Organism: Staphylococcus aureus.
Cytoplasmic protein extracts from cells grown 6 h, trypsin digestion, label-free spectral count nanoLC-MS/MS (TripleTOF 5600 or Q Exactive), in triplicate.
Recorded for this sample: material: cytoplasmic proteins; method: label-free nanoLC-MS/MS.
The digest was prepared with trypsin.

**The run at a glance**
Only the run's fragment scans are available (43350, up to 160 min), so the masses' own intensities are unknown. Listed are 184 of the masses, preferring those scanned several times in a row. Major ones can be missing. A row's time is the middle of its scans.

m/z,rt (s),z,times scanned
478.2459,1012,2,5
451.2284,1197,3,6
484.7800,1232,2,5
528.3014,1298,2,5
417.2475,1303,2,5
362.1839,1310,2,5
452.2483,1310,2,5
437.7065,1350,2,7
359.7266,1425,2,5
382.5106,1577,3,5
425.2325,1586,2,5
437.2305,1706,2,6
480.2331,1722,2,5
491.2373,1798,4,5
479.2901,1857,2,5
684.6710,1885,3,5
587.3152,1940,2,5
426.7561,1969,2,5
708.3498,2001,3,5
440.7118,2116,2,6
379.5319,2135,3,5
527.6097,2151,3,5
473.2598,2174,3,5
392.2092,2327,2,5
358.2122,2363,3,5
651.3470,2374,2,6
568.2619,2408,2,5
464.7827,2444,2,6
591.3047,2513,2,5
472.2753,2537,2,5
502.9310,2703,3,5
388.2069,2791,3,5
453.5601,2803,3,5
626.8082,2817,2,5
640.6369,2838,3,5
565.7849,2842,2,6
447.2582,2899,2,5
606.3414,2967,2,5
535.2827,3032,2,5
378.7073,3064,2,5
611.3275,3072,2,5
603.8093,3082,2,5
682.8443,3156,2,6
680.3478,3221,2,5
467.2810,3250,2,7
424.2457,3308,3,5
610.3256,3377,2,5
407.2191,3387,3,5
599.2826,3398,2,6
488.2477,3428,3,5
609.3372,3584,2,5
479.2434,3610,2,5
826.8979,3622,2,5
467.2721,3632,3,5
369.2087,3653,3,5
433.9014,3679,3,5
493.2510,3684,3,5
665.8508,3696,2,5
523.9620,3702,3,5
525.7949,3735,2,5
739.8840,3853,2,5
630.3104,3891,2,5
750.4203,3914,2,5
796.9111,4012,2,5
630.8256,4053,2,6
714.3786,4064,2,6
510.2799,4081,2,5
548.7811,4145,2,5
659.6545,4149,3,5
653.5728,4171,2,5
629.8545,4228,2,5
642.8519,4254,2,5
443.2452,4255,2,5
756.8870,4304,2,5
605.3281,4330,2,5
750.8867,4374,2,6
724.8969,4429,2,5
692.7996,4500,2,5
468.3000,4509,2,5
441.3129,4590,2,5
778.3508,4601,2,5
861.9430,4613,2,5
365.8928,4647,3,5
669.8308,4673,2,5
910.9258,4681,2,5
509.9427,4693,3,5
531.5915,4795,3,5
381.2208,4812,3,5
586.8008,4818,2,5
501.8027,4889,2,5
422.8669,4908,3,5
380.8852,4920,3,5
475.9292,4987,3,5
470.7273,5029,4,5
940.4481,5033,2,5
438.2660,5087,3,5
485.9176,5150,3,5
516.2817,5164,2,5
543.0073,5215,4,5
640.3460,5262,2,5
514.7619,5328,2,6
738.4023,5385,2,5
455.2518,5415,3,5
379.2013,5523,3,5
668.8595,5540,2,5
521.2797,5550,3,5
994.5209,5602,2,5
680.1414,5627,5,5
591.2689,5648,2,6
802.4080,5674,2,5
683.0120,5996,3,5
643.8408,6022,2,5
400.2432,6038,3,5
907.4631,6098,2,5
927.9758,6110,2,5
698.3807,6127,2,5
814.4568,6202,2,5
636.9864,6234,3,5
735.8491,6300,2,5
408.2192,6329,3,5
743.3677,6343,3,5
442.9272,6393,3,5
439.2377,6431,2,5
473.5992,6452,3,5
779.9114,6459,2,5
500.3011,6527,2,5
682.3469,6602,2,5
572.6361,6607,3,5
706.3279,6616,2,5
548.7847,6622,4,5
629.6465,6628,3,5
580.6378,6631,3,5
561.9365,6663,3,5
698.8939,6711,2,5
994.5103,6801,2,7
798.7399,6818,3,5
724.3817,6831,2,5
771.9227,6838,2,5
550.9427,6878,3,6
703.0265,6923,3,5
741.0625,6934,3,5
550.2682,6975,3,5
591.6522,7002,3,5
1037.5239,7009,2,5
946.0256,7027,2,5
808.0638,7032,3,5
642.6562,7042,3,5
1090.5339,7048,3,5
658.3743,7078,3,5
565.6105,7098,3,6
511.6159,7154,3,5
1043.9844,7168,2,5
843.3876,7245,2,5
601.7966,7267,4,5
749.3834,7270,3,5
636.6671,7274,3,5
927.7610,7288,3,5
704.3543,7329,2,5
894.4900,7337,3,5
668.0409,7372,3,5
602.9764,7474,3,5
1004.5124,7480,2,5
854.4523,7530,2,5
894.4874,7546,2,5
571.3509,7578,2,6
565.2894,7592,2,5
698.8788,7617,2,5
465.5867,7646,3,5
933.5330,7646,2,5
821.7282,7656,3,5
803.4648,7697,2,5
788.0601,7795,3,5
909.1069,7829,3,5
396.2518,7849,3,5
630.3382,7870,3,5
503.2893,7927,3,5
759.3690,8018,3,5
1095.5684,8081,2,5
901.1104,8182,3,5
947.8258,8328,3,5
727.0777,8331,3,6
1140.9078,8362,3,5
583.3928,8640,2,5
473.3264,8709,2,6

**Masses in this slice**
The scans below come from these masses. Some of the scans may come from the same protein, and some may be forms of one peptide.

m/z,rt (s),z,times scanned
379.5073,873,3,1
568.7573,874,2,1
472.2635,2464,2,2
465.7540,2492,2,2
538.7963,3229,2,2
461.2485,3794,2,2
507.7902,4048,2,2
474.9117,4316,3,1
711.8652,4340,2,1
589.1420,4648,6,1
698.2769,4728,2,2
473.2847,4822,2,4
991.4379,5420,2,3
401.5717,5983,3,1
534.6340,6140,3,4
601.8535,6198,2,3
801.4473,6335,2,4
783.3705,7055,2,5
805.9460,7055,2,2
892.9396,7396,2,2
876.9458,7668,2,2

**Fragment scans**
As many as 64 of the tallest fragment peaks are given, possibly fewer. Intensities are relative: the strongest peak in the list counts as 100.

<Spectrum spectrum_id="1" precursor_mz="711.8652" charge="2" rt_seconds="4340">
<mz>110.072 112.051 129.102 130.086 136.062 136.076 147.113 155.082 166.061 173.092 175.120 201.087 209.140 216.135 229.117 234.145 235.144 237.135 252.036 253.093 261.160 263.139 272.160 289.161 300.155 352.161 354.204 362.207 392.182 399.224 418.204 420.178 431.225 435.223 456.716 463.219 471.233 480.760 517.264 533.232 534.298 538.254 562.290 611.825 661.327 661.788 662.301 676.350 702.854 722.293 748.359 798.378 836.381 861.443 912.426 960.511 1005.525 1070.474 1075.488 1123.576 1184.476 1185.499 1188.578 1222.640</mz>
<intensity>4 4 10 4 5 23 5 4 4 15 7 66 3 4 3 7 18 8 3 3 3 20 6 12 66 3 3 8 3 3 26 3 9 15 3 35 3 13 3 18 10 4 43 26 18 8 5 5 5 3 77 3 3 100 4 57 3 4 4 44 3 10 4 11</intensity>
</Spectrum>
Proposed peptide: AEVYVLSKDEGGR - very high
From: Elongation factor Tu (tuf, P64028)
What each peak is:
ion	m/z
y8	861.443
y7	748.359
b3	300.155
b2	201.087
y9	960.511
y10	1123.576
b5	562.290
b4	463.219
y4	418.204
y11++	611.825
Imm-Y	136.076
VY internal	263.139
y5	533.232
y6	661.327
VY-CO internal	235.144
a4	435.223
a2	173.092
y9++	480.760
y3	289.161
y11	1222.640
y8++	431.225
VYV internal	362.207
y1	175.120
a3	272.160
prec-H2O++	702.854
y12++	676.350
SK internal	216.135
EVY internal	392.182
b9	1005.525
EV internal	229.117

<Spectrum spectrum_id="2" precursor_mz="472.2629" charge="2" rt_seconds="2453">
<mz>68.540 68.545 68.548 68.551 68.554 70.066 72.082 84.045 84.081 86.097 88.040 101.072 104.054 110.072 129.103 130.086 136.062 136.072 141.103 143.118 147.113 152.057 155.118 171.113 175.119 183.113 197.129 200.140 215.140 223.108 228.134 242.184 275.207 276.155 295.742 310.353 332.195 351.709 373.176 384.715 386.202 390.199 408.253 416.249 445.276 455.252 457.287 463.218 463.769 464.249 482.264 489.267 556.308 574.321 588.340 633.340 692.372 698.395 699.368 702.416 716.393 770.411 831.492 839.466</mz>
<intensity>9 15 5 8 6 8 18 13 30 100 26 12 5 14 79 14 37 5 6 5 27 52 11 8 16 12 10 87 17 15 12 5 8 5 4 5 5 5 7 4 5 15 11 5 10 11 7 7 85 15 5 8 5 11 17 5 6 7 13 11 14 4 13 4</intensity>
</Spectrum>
Proposed peptide: NIQVVNEK - very high
From: GTP pyrophosphokinase (relA, P0A0F0)
What each peak is:
ion	m/z
Imm-L/I	86.097
a2	200.140
y1-H2O	129.103
Imm-K-NH3	84.081
y1	147.113
Imm-V	72.082
y5	588.340
y3	390.199
y6	716.393
y1-NH3	130.086
y6-NH3	699.368
Imm-E-H2O	84.045
Imm-Q	101.072
b2	228.134
y4	489.267
y3-NH3	373.176
y2	276.155

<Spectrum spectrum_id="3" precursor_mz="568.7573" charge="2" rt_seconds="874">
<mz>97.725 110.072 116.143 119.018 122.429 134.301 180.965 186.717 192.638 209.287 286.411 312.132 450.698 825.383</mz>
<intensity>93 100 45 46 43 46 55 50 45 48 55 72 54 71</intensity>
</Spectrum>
Proposed peptide: SSHPTDNKHN - low
From: Uncharacterized protein (CV021_04720, A0A641A992), if the peptide is right
What each peak is:
ion	m/z
Imm-H	110.072
b3	312.132
y7	825.383

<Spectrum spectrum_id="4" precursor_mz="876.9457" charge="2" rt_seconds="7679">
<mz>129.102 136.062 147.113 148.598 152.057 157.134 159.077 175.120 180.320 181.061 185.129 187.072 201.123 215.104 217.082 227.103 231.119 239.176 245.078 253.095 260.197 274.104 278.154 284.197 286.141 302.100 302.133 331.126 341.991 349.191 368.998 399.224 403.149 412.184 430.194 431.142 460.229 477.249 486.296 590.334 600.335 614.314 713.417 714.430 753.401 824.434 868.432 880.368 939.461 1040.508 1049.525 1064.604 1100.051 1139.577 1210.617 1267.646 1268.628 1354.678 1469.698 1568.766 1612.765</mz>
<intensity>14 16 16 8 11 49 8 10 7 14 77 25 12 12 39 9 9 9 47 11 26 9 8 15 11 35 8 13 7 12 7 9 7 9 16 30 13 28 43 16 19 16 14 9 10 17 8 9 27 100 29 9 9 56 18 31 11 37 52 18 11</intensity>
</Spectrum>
Proposed peptide: ALVDSGAVTDAYIQAMK - very high
From: Mannitol-specific phosphotransferase enzyme IIA component (mtlF, P0A0D7)
What each peak is:
ion	m/z
y9	1040.508
b2	185.129
y10	1139.577
y14	1469.698
a2	157.134
TD internal	217.082
y13	1354.678
y12	1267.646
y4	477.249
y8	939.461
DA internal	187.072
y15	1568.766
y11	1210.617
y7	824.434
b7	614.314
y5	590.334
y1	147.113
b3	284.197
y1-H2O	129.102
DSGA internal	331.126
y3	349.191
VT internal	201.123
VD internal	215.104
y6	753.401
b4	399.224
y2	278.154
DA-CO internal	159.077
VDS internal	302.133
prec-NH3++	868.432
Another precursor seems to contribute: DEGEVTASDITHDSDVEILNPELK/3 at m/z 876.08, with b2 245.078, y2 260.197, b3 302.100, b4 431.142, y4 486.296, y5 600.335, y6 713.417

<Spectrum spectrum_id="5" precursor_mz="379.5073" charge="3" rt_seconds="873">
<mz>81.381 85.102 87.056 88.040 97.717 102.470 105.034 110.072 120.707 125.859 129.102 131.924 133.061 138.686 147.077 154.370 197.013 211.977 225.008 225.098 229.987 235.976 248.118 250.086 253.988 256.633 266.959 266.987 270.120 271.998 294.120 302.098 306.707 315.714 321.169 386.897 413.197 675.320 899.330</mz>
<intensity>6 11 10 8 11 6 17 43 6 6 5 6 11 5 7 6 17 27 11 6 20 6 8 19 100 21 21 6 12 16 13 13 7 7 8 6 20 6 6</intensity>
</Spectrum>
Proposed peptide: SSHPTDNKHN - high
From: Uncharacterized protein (CV021_04720, A0A641A992)
What each peak is:
ion	m/z
Imm-H	110.072
y4++	256.633
y7++	413.197
b3-H2O	294.120
y2	270.120
y1	133.061
Imm-N	87.056
Imm-D	88.040
y4-NH3++	248.118
a2	147.077

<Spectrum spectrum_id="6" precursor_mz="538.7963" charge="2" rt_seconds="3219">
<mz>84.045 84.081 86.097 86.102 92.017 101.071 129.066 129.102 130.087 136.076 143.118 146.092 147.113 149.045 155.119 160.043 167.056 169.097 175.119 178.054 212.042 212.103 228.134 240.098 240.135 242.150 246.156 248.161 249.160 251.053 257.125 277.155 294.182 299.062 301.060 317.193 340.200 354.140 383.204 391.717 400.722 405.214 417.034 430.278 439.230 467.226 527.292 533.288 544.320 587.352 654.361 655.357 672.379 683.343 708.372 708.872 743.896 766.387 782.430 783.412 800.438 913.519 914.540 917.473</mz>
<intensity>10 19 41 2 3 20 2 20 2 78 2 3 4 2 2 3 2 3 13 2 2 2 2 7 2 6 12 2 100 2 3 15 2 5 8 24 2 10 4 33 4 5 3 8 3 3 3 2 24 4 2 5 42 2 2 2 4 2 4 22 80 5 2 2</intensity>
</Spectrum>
Proposed peptide: YIQQNLAAR - very high
From: Dihydroxyacetone kinase subunit DhaK (TMSFP482_06000, A0A5S9EUN7)
What each peak is:
ion	m/z
a2	249.160
y7	800.438
Imm-Y	136.076
y6	672.379
Imm-L/I	86.097
y5	544.320
y3	317.193
y7-NH3	783.412
Imm-Q	101.071
b2	277.155
y1	175.119
y2	246.156
Imm-Q-NH3	84.045
y4	430.278
IQ internal	242.150
b3	405.214
y6-NH3	655.357
y8	913.519
y7++	400.722
y5-NH3	527.292
QQ internal	257.125
NL internal	228.134

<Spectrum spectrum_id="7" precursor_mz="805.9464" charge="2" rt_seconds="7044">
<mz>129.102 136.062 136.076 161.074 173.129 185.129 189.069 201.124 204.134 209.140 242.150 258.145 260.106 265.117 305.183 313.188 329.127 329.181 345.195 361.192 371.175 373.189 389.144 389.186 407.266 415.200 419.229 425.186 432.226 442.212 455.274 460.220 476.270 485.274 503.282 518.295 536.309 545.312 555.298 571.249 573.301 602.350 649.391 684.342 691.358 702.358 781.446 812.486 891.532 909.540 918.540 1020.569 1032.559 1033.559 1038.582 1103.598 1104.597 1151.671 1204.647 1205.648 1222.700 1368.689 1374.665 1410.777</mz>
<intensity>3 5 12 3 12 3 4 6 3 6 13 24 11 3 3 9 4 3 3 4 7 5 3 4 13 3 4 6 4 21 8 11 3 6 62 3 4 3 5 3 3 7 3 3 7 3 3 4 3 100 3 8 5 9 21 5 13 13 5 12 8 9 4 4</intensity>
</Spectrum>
Proposed peptide: SIGMAIEPPLVPTTGK - very high
From: Dihydroxyacetone kinase subunit DhaK (TMSFP482_06000, A0A5S9EUN7)
What each peak is:
ion	m/z
y9	909.540
y5	503.282
b3	258.145
y10	1038.582
b5-H2O	442.212
y11	1151.671
PPLV internal	407.266
b12	1205.648
a2	173.129
b5	460.220
GMA internal	260.106
y12	1222.700
y9++	455.274
y10-H2O	1020.569
y6	602.350
b4-H2O	371.175
y5-H2O	485.274
b2	201.124
IGMA internal	373.189
b6-H2O	555.298
GM internal	189.069
y8	812.486
b4	389.186
a5	432.226
a4	361.192
y14	1410.777
y3	305.183
b6	573.301
a6	545.312
AI internal	185.129
b7	702.358
y9-H2O	891.532
y1-H2O	129.102
b7-H2O	684.342
y2	204.134
GM-CO internal	161.074

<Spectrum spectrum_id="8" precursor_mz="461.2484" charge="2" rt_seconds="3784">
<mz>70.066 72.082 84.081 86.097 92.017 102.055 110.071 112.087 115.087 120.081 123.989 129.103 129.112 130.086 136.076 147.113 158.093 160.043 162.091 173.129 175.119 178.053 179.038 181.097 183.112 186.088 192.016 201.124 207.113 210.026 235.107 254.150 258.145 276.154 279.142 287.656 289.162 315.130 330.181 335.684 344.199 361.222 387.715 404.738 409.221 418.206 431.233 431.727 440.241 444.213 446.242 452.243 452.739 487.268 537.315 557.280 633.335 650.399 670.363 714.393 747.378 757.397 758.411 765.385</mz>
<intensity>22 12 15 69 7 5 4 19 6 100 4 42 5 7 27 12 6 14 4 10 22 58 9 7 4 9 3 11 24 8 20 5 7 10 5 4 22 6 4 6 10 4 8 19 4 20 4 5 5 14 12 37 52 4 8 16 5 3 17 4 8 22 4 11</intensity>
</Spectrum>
Proposed peptide: FSIREGGR - very high
From: Elongation factor Tu (tuf, P64028)
What each peak is:
ion	m/z
Imm-F	120.081
Imm-L/I	86.097
prec-NH3++	452.739
prec-H2O++	452.243
a2	207.113
y3	289.162
y1	175.119
y7-NH3	757.397
y4	418.206
b2	235.107
Imm-R-NH3	112.087
y6-NH3	670.363
y5-NH3	557.280
SI internal	201.124
SI-CO internal	173.129
y6++	344.199
y7++	387.715
b7	747.378
y1-NH3	158.093
y6-NH3++	335.684
y5-NH3++	279.142
Imm-R	129.112
b5	633.335
Imm-E	102.055
b3-H2O	330.181
y5++	287.656
SI-H2O internal	183.112
b4-NH3	487.268

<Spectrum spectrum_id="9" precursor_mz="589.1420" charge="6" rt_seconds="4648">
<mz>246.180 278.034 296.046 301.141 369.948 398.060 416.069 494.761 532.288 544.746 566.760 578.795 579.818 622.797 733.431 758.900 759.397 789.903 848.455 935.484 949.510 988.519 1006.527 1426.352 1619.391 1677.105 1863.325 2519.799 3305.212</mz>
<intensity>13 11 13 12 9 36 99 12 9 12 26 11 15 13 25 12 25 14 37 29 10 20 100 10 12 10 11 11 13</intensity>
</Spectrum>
Proposed peptide: no reliable match

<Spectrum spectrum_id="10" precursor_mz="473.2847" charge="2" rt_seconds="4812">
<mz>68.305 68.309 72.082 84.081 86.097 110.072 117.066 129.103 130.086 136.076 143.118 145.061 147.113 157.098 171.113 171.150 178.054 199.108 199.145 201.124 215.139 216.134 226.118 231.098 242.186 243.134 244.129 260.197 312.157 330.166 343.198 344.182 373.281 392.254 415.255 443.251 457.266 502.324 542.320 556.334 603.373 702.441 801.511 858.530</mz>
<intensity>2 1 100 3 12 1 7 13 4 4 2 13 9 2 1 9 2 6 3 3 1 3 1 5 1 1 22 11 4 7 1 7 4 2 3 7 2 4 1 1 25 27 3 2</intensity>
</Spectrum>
Proposed peptide: SGVVTEIIK - very high
From: Elongation factor Tu (tuf, P64028)
What each peak is:
ion	m/z
Imm-V	72.082
y6	702.441
y5	603.373
b3	244.129
y1-H2O	129.103
b2	145.061
Imm-L/I	86.097
y2	260.197
y1	147.113
VV-CO internal	171.150
VTEI internal	443.251
TEI internal	344.182
a2	117.066
VTE internal	330.166
TE internal	231.098
y4	502.324
y3	373.281
y1-NH3	130.086
VTE-H2O internal	312.157
VV internal	199.145
Imm-K-NH3	84.081
y7	801.511
VT internal	201.124
a3	216.134
GV internal	157.098
TEII internal	457.266
y8	858.530
y7-H2O++	392.254
EI internal	243.134
EI-CO internal	215.139
b3-H2O	226.118
y2-H2O	242.186
b4	343.198

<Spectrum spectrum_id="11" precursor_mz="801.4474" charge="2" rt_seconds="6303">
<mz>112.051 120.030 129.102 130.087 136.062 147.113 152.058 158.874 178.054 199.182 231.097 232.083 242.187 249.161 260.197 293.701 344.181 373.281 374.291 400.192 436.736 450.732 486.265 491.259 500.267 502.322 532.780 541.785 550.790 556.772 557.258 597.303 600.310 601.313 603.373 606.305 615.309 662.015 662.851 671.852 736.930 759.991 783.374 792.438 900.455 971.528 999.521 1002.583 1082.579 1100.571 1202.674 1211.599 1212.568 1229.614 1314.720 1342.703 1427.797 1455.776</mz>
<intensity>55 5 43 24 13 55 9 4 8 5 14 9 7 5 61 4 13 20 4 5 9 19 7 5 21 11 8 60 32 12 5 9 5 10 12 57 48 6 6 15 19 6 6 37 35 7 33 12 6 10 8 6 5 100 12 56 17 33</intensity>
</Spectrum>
Relative to scan 10, the neutral mass is about 656.33 Da heavier. Shared peaks include scan 10's y1, y2, y3, y4 and y5. Moved by the same mass: scan 10's b3 to 900.455 (b10 here), b4 to 999.521 (b11 here).
Proposed peptide: EGGRTVGSGVVTEIIK - very high
From: Elongation factor Tu (tuf, P64028)
What each peak is:
ion	m/z
b13	1229.614
y2	260.197
b12-H2O++	541.785
b13-H2O++	606.305
b14	1342.703
y1	147.113
b13++	615.309
y1-H2O	129.102
prec-H2O++	792.438
b10	900.455
b15	1455.776
b11	999.521
b12++	550.790
y1-NH3	130.087
b11++	500.267
y3	373.281
b10++	450.732
y15++	736.930
b14++	671.852
TE internal	231.097
TEI internal	344.181
y5	603.373
y10	1002.583
y4	502.322
b12	1100.571
y2-H2O	242.187
a11	971.528
b14-H2O++	662.851
b13-H2O	1211.599
b9-H2O	783.374
b6	600.310
b11-H2O++	491.259
b4	400.192

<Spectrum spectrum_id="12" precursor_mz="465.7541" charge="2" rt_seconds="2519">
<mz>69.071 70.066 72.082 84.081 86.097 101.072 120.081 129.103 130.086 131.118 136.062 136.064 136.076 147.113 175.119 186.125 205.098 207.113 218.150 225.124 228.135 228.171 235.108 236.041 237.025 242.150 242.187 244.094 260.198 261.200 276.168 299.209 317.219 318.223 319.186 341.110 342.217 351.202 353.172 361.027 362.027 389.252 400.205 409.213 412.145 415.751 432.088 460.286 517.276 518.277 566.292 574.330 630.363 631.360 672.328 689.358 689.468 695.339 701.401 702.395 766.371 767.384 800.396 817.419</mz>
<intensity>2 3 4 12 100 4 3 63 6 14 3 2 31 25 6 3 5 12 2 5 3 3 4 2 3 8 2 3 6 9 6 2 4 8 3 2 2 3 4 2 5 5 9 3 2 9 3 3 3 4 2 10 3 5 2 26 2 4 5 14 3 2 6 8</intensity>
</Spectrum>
Proposed peptide: IQDNALTR - very high
From: 2-dehydropantoate 2-reductase (CH52_06005, A0A0J9X283)
What each peak is:
ion	m/z
Imm-L/I	86.097
y6	689.358
y5	574.330
y7-H2O++	400.205
b2	242.150
y7	817.419
y1	175.119
y7-NH3	800.396
y2	276.168
y3	389.252
b2-NH3	225.124
Imm-Q	101.072
y4	460.286
y7++	409.213
y6-NH3	672.328
Another precursor seems to contribute: VKALAEAAR/2 at m/z 464.78, with b2 228.171, b3 299.209, y5 517.276, y6 630.363, y7 701.401

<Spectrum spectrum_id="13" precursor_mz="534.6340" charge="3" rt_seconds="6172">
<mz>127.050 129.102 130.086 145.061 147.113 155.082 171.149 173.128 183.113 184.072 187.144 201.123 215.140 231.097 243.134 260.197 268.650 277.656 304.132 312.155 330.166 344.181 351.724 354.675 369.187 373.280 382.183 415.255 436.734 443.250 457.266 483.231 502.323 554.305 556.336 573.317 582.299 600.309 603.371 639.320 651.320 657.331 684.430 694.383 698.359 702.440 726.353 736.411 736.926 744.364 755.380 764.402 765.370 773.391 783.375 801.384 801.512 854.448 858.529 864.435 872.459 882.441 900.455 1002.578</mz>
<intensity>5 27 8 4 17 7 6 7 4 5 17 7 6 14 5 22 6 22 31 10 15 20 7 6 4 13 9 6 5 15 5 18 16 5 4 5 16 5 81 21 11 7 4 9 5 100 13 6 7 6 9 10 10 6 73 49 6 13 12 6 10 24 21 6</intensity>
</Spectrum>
Same neutral mass as scan 11, at another charge, but 2 min earlier. Shared peaks include that scan's b10, y1, y2, y3, y4, y5, y10 and y15++.
Proposed peptide: EGGRTVGSGVVTEIIK - very high
From: Elongation factor Tu (tuf, P64028)
What each peak is:
ion	m/z
y6	702.440
y5	603.371
b9-H2O	783.375
b9	801.384
y1-H2O	129.102
b10-H2O	882.441
y2	260.197
b7-H2O	639.320
b10	900.455
TEI internal	344.181
b5-H2O	483.231
y3++	187.144
y1	147.113
b6-H2O	582.299
y4	502.323
VTEI internal	443.250
VTE internal	330.166
TE internal	231.097
y3	373.280
b8-H2O	726.353
y8	858.529
VTE-H2O internal	312.155
a10	872.459
b4-H2O	382.183
y1-NH3	130.086
TV-CO internal	173.128
y15++	736.926
b7	657.331
TV internal	201.123
y6++	351.724
y10	1002.578
b8	744.364
EI-CO internal	215.140
y7	801.512
a9	773.391
TEII internal	457.266
b6	600.309
GS-H2O internal	127.050
EI internal	243.134
GS internal	145.061
y6-H2O	684.430
TV-H2O internal	183.113

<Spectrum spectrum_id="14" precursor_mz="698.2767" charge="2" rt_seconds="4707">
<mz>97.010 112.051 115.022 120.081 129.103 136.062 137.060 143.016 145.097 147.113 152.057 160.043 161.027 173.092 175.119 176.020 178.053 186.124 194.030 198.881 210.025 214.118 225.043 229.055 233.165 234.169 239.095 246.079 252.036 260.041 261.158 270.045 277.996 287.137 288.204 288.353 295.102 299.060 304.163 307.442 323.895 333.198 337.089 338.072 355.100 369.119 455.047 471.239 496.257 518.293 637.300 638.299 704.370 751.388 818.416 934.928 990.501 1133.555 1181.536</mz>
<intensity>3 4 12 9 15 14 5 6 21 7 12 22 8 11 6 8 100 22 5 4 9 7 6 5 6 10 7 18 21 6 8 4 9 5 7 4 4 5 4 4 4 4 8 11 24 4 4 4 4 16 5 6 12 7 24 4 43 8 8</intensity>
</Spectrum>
Proposed peptide: no reliable match

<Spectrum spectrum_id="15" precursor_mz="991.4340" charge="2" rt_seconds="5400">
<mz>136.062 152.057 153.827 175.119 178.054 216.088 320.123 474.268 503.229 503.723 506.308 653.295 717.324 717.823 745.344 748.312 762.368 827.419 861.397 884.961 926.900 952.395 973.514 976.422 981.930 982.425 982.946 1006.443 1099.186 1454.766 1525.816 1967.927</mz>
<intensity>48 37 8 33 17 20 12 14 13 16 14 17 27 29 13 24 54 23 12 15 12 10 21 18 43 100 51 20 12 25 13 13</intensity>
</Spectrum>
Proposed peptide: unassigned

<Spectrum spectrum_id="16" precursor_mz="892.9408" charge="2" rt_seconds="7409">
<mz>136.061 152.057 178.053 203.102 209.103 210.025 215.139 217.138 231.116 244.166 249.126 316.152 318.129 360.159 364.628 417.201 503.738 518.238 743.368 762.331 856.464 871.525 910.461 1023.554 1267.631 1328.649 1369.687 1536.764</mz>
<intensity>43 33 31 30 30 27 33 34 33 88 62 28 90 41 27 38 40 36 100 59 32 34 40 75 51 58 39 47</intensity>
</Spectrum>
Proposed peptide: TTDVTGVVHLPEGTEMV - high
From: Elongation factor Tu (tuf, P64028)
What each peak is:
ion	m/z
b3	318.129
b10	1023.554
y2	249.126
y7	762.331
y12	1267.631
b15	1536.764
y3-H2O	360.159
b9	910.461
b4	417.201
b5	518.238
y2-H2O	231.116
b2	203.102
TDV internal	316.152

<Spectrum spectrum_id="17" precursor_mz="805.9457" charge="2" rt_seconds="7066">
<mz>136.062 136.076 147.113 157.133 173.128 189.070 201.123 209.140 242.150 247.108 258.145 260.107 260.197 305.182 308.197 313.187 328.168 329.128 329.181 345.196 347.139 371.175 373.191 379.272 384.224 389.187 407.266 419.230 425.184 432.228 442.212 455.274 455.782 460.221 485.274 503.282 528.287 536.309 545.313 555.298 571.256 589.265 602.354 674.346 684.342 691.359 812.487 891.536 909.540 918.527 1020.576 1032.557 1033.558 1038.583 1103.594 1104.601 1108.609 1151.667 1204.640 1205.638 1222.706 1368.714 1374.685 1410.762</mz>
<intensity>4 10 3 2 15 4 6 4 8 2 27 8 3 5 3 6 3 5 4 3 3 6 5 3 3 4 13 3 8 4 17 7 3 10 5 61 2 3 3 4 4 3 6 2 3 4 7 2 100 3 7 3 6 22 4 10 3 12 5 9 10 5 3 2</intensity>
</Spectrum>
Same precursor as scan 7 and at about the same time. The peaks in common include that scan's y6, y8, y9, y9++, y10, y11, y12 and y14.
Proposed peptide: SIGMAIEPPLVPTTGK - very high
From: Dihydroxyacetone kinase subunit DhaK (TMSFP482_06000, A0A5S9EUN7)
What each peak is:
ion	m/z
y9	909.540
y5	503.282
b3	258.145
y10	1038.583
b5-H2O	442.212
a2	173.128
PPLV internal	407.266
y11	1151.667
b5	460.221
y12	1222.706
GMA internal	260.107
y10-H2O	1020.576
y8	812.487
y9++	455.274
b4-H2O	371.175
y6	602.354
b2	201.123
y3	305.182
y5-H2O	485.274
IGMA internal	373.191
GM internal	189.070
a5	432.228
b6-H2O	555.298
b4	389.187
b11	1108.609
b7-H2O	684.342
PPL internal	308.197
y1	147.113
y9-H2O	891.536
y14	1410.762

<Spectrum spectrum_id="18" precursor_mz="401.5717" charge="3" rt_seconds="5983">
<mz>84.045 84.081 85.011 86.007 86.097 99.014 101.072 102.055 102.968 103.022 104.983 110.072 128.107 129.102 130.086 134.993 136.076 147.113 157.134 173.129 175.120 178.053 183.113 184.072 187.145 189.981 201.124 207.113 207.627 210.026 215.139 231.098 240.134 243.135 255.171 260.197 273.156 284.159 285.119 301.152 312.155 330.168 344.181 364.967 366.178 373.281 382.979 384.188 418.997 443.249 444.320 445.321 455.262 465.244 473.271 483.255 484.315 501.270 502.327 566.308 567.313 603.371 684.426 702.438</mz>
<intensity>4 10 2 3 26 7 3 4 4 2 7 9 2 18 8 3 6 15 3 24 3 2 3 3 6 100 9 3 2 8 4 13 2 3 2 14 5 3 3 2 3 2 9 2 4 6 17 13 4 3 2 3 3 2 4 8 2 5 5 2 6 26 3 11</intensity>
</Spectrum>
Relative to scan 10, the neutral mass is about 257.14 Da heavier. Shared peaks include that scan's y1, y2, y3, y4, y5 and y6. Moved by the same mass: scan 10's b3 to 501.270 (b6 here).
Proposed peptide: TVGSGVVTEIIK - very high
From: Elongation factor Tu (tuf, P64028)
What each peak is:
ion	m/z
Imm-L/I	86.097
y5	603.371
a2	173.129
y1-H2O	129.102
y1	147.113
y2	260.197
b5-H2O	384.188
y6	702.438
Imm-K-NH3	84.081
TEI internal	344.181
b2	201.124
b6-H2O	483.255
y1-NH3	130.086
y3	373.281
y3++	187.145
b6	501.270
y4	502.327
a6	473.271
Imm-E	102.055
Imm-E-H2O	84.045
VTEI internal	443.249
VTE-H2O internal	312.155
y6-H2O	684.426
b2-H2O	183.113
VGSG internal	301.152
VTE internal	330.168
y4-H2O	484.315
b3-H2O	240.134

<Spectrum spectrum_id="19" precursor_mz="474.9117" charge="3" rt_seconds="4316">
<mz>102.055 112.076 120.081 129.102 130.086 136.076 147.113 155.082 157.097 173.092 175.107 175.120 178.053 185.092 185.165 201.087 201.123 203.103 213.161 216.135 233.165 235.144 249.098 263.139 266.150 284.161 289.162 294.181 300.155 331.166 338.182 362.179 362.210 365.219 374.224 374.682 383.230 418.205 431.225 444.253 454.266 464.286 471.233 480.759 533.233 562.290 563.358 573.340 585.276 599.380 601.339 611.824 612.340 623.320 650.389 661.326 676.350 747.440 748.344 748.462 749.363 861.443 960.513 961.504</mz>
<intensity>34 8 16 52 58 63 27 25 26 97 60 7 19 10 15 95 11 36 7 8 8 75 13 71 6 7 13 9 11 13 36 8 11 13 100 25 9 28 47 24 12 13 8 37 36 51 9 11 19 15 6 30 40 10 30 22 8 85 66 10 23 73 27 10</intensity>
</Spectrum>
The same neutral mass as scan 1, in a different charge state and at about the same time. Recurring here: scan 1's y5, y6, y8, y8++, y9, y9++, y11++ and y12++.
Proposed peptide: AEVYVLSKDEGGR - very high
From: Elongation factor Tu (tuf, P64028)
What each peak is:
ion	m/z
a2	173.092
b2	201.087
VY-CO internal	235.144
y8	861.443
VY internal	263.139
Imm-Y	136.076
b5	562.290
y8++	431.225
y9++	480.759
y5	533.233
Imm-E	102.055
y11++	611.824
y4	418.205
y9	960.513
y7++	374.682
y6	661.326
VL-CO internal	185.165
y3	289.162
y6++	331.166
b3	300.155
VYV internal	362.210
LS internal	201.123
y12++	676.350
SK internal	216.135
VL internal	213.161
y1	175.120
Another precursor seems to contribute: TTPSVVAFK/2 at m/z 475.27, with y1 147.113, b2 203.103, y2 294.181, y3 365.219, y4 464.286, y5 563.358, y6 650.389, y7 747.440

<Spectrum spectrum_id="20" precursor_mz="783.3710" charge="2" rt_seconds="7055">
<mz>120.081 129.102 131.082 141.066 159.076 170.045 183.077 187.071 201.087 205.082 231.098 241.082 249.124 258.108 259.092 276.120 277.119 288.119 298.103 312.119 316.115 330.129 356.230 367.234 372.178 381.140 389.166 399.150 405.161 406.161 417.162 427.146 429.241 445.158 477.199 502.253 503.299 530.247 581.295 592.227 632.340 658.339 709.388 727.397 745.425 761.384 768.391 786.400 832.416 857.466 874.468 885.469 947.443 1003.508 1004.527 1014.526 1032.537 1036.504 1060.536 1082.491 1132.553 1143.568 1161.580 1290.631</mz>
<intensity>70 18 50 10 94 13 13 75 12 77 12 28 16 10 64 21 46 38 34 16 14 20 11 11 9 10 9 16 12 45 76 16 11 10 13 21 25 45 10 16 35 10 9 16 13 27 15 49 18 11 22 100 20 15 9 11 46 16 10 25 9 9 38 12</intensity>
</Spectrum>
Proposed peptide: SAEEIKQVFEEADA - very high
From: Mannitol-specific phosphotransferase enzyme IIA component (mtlF, P0A0D7)
What each peak is:
ion	m/z
b8	885.469
b2	159.076
y2	205.082
b4	417.162
y2-H2O	187.071
Imm-F	120.081
EE internal	259.092
a2	131.082
b7	786.400
b9	1032.537
FE internal	277.119
FEE internal	406.161
b5	530.247
b3	288.119
b10	1161.580
EAD-H2O internal	298.103
EE-H2O internal	241.082
KQVF internal	503.299
a5	502.253
y3	276.120
AEE internal	330.129
y9	1036.504
b4-H2O	399.150
AEE-H2O internal	312.119
FE-CO internal	249.124
b7-H2O	768.391
EAD internal	316.115
FEEA internal	477.199
AE-H2O internal	183.077
AE internal	201.087
b11	1290.631
EE-CO internal	231.098
y4	405.161
KQV internal	356.230
b9-H2O	1014.526
b2-H2O	141.066
b6	658.339
b10++	581.295
EEAD internal	445.158
y3-H2O	258.108
EEI internal	372.178
a4	389.166
y10-NH3	1132.553
b10-H2O	1143.568

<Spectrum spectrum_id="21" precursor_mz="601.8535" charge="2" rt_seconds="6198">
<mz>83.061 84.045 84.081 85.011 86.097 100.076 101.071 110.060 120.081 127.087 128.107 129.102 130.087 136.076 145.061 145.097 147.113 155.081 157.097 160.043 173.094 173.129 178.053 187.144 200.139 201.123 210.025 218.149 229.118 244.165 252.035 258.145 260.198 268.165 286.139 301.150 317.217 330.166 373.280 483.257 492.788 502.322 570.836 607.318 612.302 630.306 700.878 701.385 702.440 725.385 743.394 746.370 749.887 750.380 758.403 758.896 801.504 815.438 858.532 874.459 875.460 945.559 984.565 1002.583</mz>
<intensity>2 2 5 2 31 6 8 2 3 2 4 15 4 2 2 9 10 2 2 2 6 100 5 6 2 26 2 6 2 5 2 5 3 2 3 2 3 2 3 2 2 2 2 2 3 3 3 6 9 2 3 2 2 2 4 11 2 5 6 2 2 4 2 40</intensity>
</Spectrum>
Same neutral mass as scan 18, in a different charge state, but 4 min later. Recurring here: scan 18's b2, y1, y2, y3, y4 and y6.
Proposed peptide: TVGSGVVTEIIK - very high
From: Elongation factor Tu (tuf, P64028)
What each peak is:
ion	m/z
a2	173.129
y10	1002.583
Imm-L/I	86.097
b2	201.123
y1-H2O	129.102
y1	147.113
y6	702.440
y8	858.532
b8	701.385
Imm-K-NH3	84.081
b3	258.145
y1-NH3	130.087
y9	945.559
y3	373.280
y2	260.198
y10-H2O++	492.788
VGSG internal	301.150
Imm-E-H2O	84.045
y4	502.322
y10-H2O	984.565
VTE internal	330.166
y7	801.504
VG internal	157.097
GS internal	145.061
b6-H2O	483.257

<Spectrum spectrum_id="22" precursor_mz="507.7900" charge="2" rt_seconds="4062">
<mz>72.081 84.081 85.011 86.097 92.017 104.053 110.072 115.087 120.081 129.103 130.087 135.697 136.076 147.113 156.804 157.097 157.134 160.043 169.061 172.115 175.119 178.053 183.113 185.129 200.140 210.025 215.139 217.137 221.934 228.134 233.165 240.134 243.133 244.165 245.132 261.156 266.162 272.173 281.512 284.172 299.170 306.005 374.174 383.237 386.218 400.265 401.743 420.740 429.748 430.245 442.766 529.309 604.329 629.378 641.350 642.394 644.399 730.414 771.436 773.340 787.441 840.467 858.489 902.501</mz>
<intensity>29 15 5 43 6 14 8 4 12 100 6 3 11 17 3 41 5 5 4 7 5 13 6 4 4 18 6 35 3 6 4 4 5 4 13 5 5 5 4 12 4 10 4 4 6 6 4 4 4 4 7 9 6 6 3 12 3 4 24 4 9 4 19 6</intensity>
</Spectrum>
Proposed peptide: GVAGTVFVHK - very high
From: Dihydroxyacetone kinase subunit DhaK (TMSFP482_06000, A0A5S9EUN7)
What each peak is:
ion	m/z
a2	129.103
b2	157.097
Imm-V	72.081
y8	858.489
y1	147.113
Imm-K-NH3	84.081
y2	284.172
Imm-F	120.081
y7	787.441
Imm-H	110.072
b3	228.134
y1-NH3	130.087
y5	629.378
y2-H2O	266.162
y8++	429.748
a3	200.140
y8-H2O	840.467
y6	730.414
y8-H2O++	420.740
y3	383.237

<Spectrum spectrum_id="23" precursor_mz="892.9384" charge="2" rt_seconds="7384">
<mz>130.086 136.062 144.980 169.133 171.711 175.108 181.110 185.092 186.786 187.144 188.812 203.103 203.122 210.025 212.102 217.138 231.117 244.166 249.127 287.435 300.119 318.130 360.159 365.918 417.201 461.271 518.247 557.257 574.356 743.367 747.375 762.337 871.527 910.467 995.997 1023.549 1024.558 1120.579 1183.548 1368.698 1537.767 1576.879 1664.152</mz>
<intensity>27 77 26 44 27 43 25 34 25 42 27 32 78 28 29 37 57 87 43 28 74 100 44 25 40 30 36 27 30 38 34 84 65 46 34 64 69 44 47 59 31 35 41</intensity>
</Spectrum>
The same precursor as scan 16 and at about the same time. Shared peaks include scan 16's b2, b3, b4, b5, b9, b10, y2 and y7.
Proposed peptide: TTDVTGVVHLPEGTEMV - very high
From: Elongation factor Tu (tuf, P64028)
What each peak is:
ion	m/z
b3	318.130
y7	762.337
b3-H2O	300.119
b10 13C	1024.558
b10	1023.549
y13	1368.698
y2-H2O	231.117
b9	910.467
y3-H2O	360.159
a2	175.108
y2	249.127
b4	417.201
b5	518.247
b2-H2O	185.092
b2	203.103
b6-H2O	557.257

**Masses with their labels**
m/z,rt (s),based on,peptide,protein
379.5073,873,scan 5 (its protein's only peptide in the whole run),SSHPTDNKHN,Uncharacterized protein (A0A641A992) (rests on one peptide)
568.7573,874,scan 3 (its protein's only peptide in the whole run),SSHPTDNKHN (uncertain),"Uncharacterized protein (A0A641A992), if the peptide is right (rests on one peptide)"
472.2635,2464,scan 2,NIQVVNEK,relA
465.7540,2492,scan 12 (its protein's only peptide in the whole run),IQDNALTR,2-dehydropantoate 2-reductase (A0A0J9X283) (rests on one peptide)
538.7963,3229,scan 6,YIQQNLAAR,Dihydroxyacetone kinase subunit DhaK (A0A5S9EUN7)
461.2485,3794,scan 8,FSIREGGR,tuf
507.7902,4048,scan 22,GVAGTVFVHK,Dihydroxyacetone kinase subunit DhaK (A0A5S9EUN7)
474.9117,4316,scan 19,AEVYVLSKDEGGR,tuf
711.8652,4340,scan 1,AEVYVLSKDEGGR,tuf
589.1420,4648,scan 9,unknown,-
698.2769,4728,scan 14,unknown,-
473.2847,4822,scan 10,SGVVTEIIK,tuf
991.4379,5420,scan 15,unknown,-
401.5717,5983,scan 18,TVGSGVVTEIIK,tuf
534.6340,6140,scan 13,EGGRTVGSGVVTEIIK,tuf
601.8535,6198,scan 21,TVGSGVVTEIIK,tuf
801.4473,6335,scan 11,EGGRTVGSGVVTEIIK,tuf
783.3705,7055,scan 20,SAEEIKQVFEEADA,mtlF
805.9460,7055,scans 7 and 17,SIGMAIEPPLVPTTGK,Dihydroxyacetone kinase subunit DhaK (A0A5S9EUN7)
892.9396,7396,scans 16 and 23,TTDVTGVVHLPEGTEMV,tuf
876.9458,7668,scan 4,ALVDSGAVTDAYIQAMK,mtlF

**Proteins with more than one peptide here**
- Scans 1, 8, 10, 11, 13, 16, 18, 19, 21 and 23: 6 peptides of Elongation factor Tu (tuf, P64028). These scans cover residues 307-319, 335-351 and 375-394 of its 394 residues.
- Scans 4 and 20: 2 peptides of Mannitol-specific phosphotransferase enzyme IIA component (mtlF, P0A0D7). These scans cover residues 29-45 and 131-144 of its 144 residues.
- Scans 6, 7, 17 and 22: 3 peptides of Dihydroxyacetone kinase subunit DhaK (TMSFP482_06000, A0A5S9EUN7). These scans cover residues 145-154, 182-197 and 268-276 of its 322 residues.